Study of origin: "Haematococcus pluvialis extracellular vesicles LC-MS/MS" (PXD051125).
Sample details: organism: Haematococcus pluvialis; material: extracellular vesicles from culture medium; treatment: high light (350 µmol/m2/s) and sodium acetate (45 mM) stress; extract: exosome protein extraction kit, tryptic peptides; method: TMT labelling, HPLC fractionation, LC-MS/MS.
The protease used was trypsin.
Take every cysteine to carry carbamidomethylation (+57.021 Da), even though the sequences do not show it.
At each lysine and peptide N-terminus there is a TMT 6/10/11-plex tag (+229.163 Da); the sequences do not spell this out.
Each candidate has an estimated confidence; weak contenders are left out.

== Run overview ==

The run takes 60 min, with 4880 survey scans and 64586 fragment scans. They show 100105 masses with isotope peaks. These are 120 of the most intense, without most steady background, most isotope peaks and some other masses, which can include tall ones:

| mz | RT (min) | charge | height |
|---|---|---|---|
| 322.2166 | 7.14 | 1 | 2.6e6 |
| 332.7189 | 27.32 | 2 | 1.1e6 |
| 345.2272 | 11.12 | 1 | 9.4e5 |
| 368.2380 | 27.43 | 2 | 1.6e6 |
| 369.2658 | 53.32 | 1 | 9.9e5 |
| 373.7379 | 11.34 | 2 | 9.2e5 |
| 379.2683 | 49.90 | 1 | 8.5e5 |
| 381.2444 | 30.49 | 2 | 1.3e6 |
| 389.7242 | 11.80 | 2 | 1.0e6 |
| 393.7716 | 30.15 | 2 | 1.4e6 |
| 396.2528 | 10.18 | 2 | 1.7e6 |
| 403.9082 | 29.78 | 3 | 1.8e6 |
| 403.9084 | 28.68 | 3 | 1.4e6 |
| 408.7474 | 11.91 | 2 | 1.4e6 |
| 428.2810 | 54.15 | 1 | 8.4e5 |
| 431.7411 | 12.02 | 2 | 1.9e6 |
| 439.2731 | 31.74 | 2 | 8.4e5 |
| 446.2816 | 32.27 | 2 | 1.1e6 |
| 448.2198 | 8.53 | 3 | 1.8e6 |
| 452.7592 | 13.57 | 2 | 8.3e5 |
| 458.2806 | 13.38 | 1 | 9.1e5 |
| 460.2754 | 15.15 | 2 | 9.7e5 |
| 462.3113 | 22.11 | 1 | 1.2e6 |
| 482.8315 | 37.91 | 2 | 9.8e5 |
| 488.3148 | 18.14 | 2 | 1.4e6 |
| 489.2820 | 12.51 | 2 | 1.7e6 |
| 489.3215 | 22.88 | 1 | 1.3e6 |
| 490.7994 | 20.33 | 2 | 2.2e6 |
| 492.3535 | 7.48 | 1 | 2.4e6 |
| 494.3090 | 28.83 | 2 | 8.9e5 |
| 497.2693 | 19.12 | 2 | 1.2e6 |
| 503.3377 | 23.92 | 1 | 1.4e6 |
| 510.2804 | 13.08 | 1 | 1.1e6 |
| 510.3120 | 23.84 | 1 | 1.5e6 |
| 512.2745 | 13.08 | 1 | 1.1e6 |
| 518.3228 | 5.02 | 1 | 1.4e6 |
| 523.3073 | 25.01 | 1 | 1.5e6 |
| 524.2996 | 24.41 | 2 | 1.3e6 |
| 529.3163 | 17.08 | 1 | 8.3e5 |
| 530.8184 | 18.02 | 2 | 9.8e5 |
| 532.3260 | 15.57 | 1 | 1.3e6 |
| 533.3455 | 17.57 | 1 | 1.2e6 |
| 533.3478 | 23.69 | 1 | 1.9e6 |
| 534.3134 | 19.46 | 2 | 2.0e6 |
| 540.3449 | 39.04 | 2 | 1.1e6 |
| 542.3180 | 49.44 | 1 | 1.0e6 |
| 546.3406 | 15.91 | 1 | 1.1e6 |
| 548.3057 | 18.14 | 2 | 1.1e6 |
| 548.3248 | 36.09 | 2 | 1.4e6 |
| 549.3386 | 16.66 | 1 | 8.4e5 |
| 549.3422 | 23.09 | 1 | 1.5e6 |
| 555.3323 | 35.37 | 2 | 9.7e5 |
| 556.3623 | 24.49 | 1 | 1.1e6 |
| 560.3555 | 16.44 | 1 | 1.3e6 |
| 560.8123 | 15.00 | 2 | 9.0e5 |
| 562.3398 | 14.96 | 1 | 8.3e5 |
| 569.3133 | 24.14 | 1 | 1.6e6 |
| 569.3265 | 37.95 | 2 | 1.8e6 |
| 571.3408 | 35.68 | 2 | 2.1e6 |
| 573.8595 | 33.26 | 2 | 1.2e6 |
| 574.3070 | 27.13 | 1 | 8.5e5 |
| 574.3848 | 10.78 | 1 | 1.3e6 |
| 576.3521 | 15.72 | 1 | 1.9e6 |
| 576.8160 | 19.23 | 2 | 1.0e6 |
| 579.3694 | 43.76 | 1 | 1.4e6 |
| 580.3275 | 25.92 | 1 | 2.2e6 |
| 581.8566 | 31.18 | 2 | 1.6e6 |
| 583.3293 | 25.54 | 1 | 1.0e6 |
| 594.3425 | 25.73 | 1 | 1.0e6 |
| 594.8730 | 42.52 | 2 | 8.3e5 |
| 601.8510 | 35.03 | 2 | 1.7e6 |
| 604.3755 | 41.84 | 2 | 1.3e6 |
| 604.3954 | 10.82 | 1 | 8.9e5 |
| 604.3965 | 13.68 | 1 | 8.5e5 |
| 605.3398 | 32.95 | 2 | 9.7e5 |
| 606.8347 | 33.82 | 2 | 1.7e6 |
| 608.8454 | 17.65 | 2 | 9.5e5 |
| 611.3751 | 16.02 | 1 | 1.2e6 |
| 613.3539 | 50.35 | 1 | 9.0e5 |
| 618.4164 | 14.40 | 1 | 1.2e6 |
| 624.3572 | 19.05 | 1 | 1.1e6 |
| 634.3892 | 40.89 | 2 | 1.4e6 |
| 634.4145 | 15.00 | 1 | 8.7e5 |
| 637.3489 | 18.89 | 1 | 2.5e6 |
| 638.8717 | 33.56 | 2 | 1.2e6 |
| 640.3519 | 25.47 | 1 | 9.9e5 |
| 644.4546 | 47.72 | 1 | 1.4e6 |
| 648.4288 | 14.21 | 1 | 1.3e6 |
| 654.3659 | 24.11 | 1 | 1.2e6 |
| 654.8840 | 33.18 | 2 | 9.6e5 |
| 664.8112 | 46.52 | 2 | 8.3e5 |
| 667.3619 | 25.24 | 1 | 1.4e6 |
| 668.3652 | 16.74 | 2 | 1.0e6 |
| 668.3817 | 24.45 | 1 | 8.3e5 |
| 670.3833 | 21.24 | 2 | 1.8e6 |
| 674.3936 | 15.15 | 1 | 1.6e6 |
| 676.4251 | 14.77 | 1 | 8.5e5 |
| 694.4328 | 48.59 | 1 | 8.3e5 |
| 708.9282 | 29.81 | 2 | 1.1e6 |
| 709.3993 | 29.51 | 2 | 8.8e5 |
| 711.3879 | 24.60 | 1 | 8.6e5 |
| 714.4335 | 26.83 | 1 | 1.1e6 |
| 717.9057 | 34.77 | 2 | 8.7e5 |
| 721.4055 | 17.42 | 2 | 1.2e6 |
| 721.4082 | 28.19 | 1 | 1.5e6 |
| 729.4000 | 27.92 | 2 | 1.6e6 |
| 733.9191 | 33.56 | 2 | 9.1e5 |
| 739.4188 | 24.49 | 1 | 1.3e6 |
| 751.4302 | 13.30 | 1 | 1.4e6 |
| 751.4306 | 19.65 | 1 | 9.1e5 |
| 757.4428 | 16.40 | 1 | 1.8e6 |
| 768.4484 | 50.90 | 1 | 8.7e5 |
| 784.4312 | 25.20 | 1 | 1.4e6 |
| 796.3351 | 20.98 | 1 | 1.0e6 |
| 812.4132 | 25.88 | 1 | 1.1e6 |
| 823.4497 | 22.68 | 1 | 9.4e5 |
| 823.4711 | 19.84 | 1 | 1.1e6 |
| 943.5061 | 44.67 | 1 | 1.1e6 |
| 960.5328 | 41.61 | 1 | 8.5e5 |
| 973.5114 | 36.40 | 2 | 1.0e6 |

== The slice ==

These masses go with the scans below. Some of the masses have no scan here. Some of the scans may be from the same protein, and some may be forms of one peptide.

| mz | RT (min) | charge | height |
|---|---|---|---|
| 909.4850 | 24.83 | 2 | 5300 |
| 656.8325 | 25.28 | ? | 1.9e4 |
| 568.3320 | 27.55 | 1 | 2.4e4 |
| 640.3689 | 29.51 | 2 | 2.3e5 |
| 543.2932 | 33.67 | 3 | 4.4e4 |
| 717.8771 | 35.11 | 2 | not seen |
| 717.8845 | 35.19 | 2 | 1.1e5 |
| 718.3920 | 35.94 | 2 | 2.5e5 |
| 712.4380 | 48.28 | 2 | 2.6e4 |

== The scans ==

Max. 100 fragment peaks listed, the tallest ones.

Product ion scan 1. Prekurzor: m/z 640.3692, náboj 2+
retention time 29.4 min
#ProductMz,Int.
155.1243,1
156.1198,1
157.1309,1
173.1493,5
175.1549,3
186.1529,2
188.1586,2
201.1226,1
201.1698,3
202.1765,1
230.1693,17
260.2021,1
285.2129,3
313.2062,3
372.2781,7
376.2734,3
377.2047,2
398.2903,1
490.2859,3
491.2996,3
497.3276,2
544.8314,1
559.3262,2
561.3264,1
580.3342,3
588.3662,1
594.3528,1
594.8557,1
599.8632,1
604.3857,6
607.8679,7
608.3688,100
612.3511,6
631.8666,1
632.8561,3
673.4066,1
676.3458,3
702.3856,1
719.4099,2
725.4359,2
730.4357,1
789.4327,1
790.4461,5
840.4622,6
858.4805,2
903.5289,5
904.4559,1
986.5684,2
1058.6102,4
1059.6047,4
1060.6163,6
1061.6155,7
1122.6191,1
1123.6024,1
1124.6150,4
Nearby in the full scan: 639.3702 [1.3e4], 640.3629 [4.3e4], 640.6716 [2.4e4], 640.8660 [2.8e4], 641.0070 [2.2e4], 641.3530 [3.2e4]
Top candidate: M[+15.9949]IADIDK, 0.90
Source protein: Caltractin (HaLaN_04551, A0A699ZQT4, Haematococcus lacustris)
Ion assignments: cleaved tag 230.1693, y1 376.2734, b1 377.2047, b2 490.2859, y2 491.2996, b3-CH4SO 497.3276, b3 561.3264, y3 604.3857, precursor-CH4SO++ 608.3688, b4-CH4SO 612.3511, b4 676.3458, y4-NH3 702.3856, y4 719.4099, b5-CH4SO 725.4359, b5 789.4327, y5 790.4461, b6-CH4SO 840.4622, y6 903.5289, b6 904.4559

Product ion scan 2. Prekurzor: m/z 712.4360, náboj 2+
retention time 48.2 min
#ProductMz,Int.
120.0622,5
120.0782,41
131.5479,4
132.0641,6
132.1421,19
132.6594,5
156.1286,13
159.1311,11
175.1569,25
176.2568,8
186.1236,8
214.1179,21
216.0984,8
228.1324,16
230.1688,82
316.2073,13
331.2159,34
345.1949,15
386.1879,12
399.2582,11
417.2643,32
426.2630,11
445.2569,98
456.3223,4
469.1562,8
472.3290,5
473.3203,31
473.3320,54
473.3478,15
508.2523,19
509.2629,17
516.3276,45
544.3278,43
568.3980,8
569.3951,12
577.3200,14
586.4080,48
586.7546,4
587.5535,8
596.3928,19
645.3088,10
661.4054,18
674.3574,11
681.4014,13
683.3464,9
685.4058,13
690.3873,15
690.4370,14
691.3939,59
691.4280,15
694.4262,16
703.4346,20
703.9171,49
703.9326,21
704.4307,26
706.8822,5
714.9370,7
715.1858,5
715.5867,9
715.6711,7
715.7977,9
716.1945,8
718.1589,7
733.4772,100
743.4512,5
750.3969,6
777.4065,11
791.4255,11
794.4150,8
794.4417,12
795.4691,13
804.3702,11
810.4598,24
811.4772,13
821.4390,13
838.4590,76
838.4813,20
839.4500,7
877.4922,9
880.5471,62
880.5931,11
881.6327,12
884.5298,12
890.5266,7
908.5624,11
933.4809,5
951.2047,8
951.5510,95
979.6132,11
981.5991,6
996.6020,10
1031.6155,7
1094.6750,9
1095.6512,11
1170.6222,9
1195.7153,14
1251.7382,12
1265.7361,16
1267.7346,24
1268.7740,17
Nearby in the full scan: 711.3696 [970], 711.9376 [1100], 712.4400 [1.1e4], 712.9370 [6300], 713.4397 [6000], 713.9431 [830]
Top candidate: TNVFFIPK, 0.99
Source protein: Uncharacterized protein (HaLaN_09503, A0A699YWK2, Haematococcus lacustris)
Ion assignments: imm. F 120.0782, int. NV-CO 186.1236, int. NV 214.1179, cleaved tag 230.1688, b1 331.2159, a2 417.2643, b2 445.2569, y2 473.3320, int. NVFF 508.2523, a3 516.3276, b3 544.3278, y3-H2O 568.3980, y3 586.4080, b4-NH3 674.3574, b4 691.3939, precursor-H2O++ 703.4346, precursor-NH3++ 703.9326, precursor-NH3++ 13C 704.4307, y4 733.4772, b5-NH3 821.4390, b5 838.4590, y5 880.5471, b6 951.5510, y6 979.6132

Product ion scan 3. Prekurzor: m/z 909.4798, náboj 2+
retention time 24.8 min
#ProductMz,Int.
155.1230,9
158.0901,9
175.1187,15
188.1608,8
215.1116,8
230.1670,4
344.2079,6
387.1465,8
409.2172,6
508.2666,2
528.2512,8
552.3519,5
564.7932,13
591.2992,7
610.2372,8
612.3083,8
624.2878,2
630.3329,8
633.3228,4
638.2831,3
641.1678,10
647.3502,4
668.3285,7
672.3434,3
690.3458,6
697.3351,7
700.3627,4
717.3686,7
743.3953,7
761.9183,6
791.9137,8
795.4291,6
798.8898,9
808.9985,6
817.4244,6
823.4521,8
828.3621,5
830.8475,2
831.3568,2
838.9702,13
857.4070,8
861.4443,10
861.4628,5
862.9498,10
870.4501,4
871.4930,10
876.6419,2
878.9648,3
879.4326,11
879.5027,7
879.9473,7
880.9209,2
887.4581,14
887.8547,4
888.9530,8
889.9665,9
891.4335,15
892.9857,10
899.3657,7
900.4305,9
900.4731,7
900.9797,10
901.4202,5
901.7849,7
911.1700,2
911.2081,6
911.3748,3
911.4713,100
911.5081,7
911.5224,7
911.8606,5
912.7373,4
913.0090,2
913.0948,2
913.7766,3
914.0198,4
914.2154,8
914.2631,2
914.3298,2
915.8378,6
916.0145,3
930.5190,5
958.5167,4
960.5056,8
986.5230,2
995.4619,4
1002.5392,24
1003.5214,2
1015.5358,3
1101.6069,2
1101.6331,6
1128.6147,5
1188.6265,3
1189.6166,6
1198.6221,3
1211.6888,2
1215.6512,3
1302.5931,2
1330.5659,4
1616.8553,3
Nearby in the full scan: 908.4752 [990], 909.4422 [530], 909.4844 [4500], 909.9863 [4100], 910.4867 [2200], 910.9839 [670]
Top candidate: NTNASVAAGLGATGTAGR, 0.99
Source protein: Uncharacterized protein (HaLaN_05452, A0A699YJB0, Haematococcus lacustris)
Ion assignments: y1-NH3 158.0901, y1 175.1187, y2-NH3 215.1116, cleaved tag 230.1670, b1 344.2079, b4 630.3329, y7 633.3228, y8-H2O 672.3434, y8 690.3458, b5 717.3686, b7-NH3 870.4501, b7 887.4581, precursor-H2O++ 900.4731, precursor-NH3++ 900.9797, a8 930.5190, b8 958.5167, y12 1002.5392, b9 1015.5358, y13 1101.6069, b10 1128.6147, y14 1188.6265

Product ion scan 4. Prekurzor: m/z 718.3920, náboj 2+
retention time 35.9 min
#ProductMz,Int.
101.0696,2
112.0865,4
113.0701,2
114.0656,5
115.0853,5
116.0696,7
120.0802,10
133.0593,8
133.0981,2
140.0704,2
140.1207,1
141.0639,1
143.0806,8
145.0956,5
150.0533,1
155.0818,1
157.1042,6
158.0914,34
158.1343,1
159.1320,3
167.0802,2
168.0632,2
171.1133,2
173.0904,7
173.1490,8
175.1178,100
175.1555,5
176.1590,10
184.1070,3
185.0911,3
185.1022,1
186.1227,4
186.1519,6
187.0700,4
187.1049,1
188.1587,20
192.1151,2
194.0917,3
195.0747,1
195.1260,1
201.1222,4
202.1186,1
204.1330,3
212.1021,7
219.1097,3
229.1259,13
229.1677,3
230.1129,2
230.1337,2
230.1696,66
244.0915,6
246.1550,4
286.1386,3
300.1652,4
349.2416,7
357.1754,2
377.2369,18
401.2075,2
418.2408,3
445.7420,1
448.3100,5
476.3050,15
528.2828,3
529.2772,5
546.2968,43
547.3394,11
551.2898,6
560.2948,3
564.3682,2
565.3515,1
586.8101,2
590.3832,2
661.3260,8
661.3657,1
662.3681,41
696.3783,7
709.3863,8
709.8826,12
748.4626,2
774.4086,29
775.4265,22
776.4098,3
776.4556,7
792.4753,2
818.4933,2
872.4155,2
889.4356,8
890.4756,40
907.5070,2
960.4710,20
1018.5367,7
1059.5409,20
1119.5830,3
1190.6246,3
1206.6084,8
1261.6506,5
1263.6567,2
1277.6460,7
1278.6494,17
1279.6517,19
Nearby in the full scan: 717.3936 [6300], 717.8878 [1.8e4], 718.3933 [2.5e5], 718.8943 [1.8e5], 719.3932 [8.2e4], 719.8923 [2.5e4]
Top candidate: FVADIDQTAAR, 0.99
Source protein: diaminopimelate epimerase (HaLaN_07192, A0A699YVM6, Haematococcus lacustris)
Ion assignments: imm. Q 101.0696, imm. R-NH3 112.0865, int. AA-CO 115.0853, imm. F 120.0802, int. AA 143.0806, int. TA-CO 145.0956, int. TA-H2O 155.0818, y1-NH3 158.0914, int. VA 171.1133, int. TA 173.0904, y1 175.1178, int. AD 187.0700, int. QT-CO 202.1186, int. QT-H2O 212.1021, y2-NH3 229.1259, int. QT 230.1129, cleaved tag 230.1696, int. DQ 244.0915, y2 246.1550, int. VAD 286.1386, y3-NH3 300.1652, a1 349.2416, int. IDQ 357.1754, b1 377.2369, y4-NH3 401.2075, y4 418.2408, a2 448.3100, b2 476.3050, y5-H2O 528.2828, y5-NH3 529.2772, y5 546.2968, b3 547.3394, y6 661.3260, b4 662.3681, precursor-H2O++ 709.3863, precursor-NH3++ 709.8826, y7 774.4086, y8-NH3 872.4155, y8 889.4356, b6 890.4756, y9 960.4710, b7 1018.5367, y10 1059.5409, b8 1119.5830, b9 1190.6246, b10 1261.6506

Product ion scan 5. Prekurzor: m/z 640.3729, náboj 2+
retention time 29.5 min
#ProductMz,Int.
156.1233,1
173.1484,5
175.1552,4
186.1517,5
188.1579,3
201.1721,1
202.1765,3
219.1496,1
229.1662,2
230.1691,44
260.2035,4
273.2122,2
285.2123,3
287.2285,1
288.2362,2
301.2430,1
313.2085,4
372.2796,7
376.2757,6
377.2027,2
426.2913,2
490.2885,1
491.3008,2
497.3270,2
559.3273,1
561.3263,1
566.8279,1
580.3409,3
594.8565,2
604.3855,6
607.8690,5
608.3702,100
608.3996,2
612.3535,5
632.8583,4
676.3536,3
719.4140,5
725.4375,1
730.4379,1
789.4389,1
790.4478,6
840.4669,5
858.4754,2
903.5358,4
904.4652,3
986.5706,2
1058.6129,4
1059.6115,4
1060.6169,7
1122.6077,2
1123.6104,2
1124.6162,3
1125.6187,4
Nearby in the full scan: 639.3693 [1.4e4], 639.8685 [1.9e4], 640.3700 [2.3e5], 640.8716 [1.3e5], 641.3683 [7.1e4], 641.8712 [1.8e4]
The same precursor as scan 1 and at about the same time. Shared peaks include scan 1's b5, b6, y1, y2, y3, y4, y5 and y6.
Top candidate: M[+15.9949]IADIDK, 0.90
Source protein: Caltractin (HaLaN_04551, A0A699ZQT4, Haematococcus lacustris)
Ion assignments: cleaved tag 230.1691, y1 376.2757, b1 377.2027, b2-CH4SO 426.2913, b2 490.2885, y2 491.3008, b3-CH4SO 497.3270, b3 561.3263, y3 604.3855, precursor-CH4SO++ 608.3702, b4-CH4SO 612.3535, b4 676.3536, y4 719.4140, b5-CH4SO 725.4375, b5 789.4389, y5 790.4478, b6-CH4SO 840.4669, y6 903.5358, b6 904.4652

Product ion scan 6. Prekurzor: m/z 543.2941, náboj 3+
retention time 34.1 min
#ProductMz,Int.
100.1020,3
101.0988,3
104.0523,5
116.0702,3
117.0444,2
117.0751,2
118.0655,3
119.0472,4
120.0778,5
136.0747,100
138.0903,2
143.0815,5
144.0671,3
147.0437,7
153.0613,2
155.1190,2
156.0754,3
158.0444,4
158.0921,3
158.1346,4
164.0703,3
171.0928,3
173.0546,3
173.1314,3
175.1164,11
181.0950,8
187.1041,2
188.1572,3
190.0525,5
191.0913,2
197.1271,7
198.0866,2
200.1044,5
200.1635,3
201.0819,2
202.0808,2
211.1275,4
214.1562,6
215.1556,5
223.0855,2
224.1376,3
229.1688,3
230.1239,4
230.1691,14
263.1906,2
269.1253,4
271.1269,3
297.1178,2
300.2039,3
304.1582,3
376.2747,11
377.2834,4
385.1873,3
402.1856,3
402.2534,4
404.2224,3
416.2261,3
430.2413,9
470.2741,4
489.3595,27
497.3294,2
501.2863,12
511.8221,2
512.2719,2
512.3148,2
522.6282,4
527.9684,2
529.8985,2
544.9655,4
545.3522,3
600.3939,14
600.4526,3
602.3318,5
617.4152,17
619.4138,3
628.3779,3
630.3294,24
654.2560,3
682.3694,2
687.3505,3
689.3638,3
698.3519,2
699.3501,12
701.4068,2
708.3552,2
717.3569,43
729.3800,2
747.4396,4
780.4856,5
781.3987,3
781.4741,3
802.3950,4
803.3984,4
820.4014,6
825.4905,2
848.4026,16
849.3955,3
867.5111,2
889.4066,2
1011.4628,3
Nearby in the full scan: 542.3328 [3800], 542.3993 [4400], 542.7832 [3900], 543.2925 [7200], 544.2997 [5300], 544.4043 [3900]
Top candidate: AEAESMYQIK, 0.99
Ion assignments: imm. M 104.0523, imm. Y 136.0747, cleaved tag 230.1691, y1 376.2747, a2 402.2534, y2 489.3595, b3 501.2863, y3-NH3 600.3939, a4 602.3318, y3 617.4152, b4 630.3294, a5 689.3638, b5-H2O 699.3501, b5 717.3569, y4 780.4856, a6 820.4014, b6 848.4026, b7 1011.4628

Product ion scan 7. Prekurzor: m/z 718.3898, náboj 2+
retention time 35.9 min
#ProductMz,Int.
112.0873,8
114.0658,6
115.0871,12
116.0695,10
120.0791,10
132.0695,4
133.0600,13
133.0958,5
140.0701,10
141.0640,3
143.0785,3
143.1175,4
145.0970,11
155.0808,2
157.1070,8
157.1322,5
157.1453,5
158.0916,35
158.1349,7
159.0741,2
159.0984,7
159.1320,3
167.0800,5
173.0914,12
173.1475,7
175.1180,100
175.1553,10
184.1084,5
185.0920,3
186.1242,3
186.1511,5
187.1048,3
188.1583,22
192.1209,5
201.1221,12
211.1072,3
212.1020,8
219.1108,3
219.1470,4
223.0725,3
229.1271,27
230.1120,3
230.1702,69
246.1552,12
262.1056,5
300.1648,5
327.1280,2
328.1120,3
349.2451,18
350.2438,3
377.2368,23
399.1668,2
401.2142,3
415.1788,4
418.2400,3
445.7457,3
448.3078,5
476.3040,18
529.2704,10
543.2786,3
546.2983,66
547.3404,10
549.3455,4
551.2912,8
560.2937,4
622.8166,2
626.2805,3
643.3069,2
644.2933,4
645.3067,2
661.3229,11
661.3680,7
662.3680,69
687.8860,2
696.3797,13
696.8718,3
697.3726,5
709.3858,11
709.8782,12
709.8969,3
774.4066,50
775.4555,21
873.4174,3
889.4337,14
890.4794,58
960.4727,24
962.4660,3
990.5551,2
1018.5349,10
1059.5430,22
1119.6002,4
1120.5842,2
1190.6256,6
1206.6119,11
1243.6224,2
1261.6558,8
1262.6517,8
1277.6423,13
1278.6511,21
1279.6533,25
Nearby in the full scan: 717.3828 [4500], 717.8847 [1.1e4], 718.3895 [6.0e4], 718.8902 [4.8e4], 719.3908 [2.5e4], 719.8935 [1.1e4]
Same precursor as scan 4 and at about the same time. Recurring here: that scan's y2, y4, y5, y6, y7, y8, y9 and y10.
Top candidate: FVADIDQTAAR, 0.99
Source protein: diaminopimelate epimerase (HaLaN_07192, A0A699YVM6, Haematococcus lacustris)
Ion assignments: imm. R-NH3 112.0873, imm. F 120.0791, int. TA-CO 145.0970, int. TA-H2O 155.0808, y1-H2O 157.1070, y1-NH3 158.0916, int. TA 173.0914, y1 175.1180, int. QT-H2O 212.1020, y2-NH3 229.1271, int. QT 230.1120, cleaved tag 230.1702, y2 246.1552, y3-NH3 300.1648, a1 349.2451, b1 377.2368, y4-NH3 401.2142, int. ADID 415.1788, y4 418.2400, a2 448.3078, b2 476.3040, y5-NH3 529.2704, y5 546.2983, b3 547.3404, y6-H2O 643.3069, y6-NH3 644.2933, y6 661.3229, b4 662.3680, precursor-H2O++ 709.3858, precursor-NH3++ 709.8782, y7 774.4066, b5 775.4555, y8 889.4337, b6 890.4794, y9 960.4727, b7 1018.5349, y10 1059.5430, b9 1190.6256, b10 1261.6558, b10 13C 1262.6517

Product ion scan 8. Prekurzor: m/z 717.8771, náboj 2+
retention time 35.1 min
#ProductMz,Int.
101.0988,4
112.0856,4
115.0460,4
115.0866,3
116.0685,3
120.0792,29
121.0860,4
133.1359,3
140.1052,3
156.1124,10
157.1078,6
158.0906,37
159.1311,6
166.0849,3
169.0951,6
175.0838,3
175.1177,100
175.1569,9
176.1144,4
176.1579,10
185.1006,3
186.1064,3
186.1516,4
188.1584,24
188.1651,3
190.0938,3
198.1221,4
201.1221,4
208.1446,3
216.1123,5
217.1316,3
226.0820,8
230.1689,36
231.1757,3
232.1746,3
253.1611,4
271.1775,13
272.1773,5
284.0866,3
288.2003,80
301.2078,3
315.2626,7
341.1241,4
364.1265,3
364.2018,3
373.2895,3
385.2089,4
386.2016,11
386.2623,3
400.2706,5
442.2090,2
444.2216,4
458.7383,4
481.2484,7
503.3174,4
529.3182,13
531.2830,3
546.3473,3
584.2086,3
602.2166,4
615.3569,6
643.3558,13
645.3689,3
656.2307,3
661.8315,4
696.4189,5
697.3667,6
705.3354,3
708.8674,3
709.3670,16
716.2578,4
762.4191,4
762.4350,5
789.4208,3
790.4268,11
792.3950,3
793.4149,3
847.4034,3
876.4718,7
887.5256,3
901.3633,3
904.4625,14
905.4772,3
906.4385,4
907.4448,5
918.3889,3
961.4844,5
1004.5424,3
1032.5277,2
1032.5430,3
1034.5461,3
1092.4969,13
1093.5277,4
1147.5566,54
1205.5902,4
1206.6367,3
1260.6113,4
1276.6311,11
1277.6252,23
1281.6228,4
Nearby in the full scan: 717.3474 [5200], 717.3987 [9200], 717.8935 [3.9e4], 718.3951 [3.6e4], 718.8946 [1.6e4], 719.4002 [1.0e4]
Top candidate: LGENFNGADLR, 0.99
Source protein: AAA domain-containing protein (HaLaN_15779, A0A699ZB30, Haematococcus lacustris)
Ion assignments: imm. R-NH3 112.0856, imm. F 120.0792, y1-H2O 157.1078, y1-NH3 158.0906, y1 175.1177, cleaved tag 230.1689, y2-NH3 271.1775, y2 288.2003, a1 315.2626, y3-H2O 385.2089, y3-NH3 386.2016, b2 400.2706, b3 529.3182, y5 531.2830, b4 643.3558, precursor-H2O++ 708.8674, precursor-NH3++ 709.3670, b5 790.4268, y7 792.3950, a6 876.4718, b6 904.4625, y8 906.4385, b7 961.4844, b8 1032.5277, y10 1092.4969, b9 1147.5566, b10 1260.6113

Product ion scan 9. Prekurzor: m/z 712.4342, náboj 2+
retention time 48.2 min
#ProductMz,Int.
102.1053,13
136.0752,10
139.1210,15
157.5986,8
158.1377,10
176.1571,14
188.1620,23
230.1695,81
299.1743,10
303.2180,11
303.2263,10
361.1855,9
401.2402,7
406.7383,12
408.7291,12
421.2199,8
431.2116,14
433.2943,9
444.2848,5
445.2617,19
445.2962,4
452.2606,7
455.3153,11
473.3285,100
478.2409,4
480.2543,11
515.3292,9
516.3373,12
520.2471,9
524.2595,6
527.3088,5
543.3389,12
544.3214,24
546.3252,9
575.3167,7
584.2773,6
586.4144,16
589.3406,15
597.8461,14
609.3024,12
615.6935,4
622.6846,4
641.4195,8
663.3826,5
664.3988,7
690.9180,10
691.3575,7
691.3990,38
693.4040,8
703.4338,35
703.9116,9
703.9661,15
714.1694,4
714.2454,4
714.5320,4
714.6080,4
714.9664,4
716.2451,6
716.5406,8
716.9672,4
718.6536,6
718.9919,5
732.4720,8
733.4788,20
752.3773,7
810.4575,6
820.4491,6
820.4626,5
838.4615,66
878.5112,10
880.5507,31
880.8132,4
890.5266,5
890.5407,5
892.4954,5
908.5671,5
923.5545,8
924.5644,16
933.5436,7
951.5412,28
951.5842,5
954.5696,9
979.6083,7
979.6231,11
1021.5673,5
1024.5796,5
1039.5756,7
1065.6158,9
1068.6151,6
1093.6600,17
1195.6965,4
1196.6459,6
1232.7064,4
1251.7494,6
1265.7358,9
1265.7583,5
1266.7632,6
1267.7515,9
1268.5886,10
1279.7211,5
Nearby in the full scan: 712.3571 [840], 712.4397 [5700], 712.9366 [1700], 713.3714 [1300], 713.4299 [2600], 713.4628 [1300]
Same precursor as scan 2 and at about the same time. Recurring here: that scan's b4, b5, b6, y2, y3, y4, y5 and y6.
Top candidate: TNVFFIPK, 0.99
Source protein: Uncharacterized protein (HaLaN_09503, A0A699YWK2, Haematococcus lacustris)
Ion assignments: cleaved tag 230.1695, a1 303.2263, int. NVF 361.1855, b2 445.2617, y2-H2O 455.3153, y2 473.3285, a3 516.3373, b3-NH3 527.3088, b3 544.3214, y3 586.4144, b4 691.3990, precursor-H2O++ 703.4338, y4 733.4788, b5-H2O 820.4491, b5 838.4615, y5 880.5507, a6 923.5545, b6-H2O 933.5436, b6 951.5412, y6 979.6231, y7 1093.6600

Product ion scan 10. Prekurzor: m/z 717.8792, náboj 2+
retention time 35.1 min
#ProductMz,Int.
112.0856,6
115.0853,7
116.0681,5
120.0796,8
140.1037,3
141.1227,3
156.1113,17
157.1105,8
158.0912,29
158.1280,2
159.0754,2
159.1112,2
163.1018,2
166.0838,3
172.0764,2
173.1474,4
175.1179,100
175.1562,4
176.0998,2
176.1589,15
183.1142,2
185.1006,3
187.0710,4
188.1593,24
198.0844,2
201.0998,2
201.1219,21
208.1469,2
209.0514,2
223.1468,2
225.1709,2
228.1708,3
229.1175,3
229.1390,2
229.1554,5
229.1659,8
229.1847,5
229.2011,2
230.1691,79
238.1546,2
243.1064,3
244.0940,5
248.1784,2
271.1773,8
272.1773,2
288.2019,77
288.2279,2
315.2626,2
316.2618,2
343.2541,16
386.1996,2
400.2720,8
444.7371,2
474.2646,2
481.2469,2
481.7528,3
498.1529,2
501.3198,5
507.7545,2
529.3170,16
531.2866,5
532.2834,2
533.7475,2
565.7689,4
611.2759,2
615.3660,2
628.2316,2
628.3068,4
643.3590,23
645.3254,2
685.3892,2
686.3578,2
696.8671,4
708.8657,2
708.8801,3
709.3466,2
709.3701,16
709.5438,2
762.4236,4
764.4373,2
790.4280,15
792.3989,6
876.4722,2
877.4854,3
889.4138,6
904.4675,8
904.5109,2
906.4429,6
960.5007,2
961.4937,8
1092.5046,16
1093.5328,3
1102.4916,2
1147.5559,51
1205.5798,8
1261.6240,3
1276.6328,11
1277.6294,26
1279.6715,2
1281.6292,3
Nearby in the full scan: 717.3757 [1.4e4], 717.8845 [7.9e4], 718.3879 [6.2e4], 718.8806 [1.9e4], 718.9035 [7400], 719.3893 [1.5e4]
Same precursor as scan 8 and at about the same time. The peaks in common include that scan's b7, b9, y1, y2, y5, y7, y8 and y10.
Top candidate: LGENFNGADLR, 0.99
Source protein: AAA domain-containing protein (HaLaN_15779, A0A699ZB30, Haematococcus lacustris)
Ion assignments: imm. R-NH3 112.0856, imm. F 120.0796, y1-NH3 158.0912, int. GE-CO 159.0754, y1 175.1179, int. GE 187.0710, int. DL-CO 201.1219, int. DL 229.1175, cleaved tag 230.1691, int. NGA 243.1064, int. EN 244.0940, y2-NH3 271.1773, y2 288.2019, a1 315.2626, b1 343.2541, y3-NH3 386.1996, b2 400.2720, y4 474.2646, a3 501.3198, b3 529.3170, y5 531.2866, a4 615.3660, y6-NH3 628.3068, b4 643.3590, y6 645.3254, precursor-H2O++ 708.8801, precursor-NH3++ 709.3701, b5 790.4280, y7 792.3989, a6 876.4722, y8-NH3 889.4138, b6 904.4675, y8 906.4429, b7 961.4937, y10 1092.5046, b9 1147.5559

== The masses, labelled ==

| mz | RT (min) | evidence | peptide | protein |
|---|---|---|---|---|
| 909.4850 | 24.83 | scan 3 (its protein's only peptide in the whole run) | NTNASVAAGLGATGTAGR | Uncharacterized protein (A0A699YJB0) (rests on one peptide) |
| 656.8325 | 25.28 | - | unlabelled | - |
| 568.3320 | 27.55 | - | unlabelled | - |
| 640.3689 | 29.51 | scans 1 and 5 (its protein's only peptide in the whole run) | M[+15.9949]IADIDK | Caltractin (A0A699ZQT4) (rests on one peptide) |
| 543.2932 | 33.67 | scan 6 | AEAESMYQIK | - |
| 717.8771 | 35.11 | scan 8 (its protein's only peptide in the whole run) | LGENFNGADLR | AAA domain-containing protein (A0A699ZB30) (rests on one peptide) |
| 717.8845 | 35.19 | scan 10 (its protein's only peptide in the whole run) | LGENFNGADLR | AAA domain-containing protein (A0A699ZB30) (rests on one peptide) |
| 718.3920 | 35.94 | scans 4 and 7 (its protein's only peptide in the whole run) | FVADIDQTAAR | diaminopimelate epimerase (A0A699YVM6) (rests on one peptide) |
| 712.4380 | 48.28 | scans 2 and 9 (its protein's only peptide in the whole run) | TNVFFIPK | Uncharacterized protein (A0A699YWK2) (rests on one peptide) |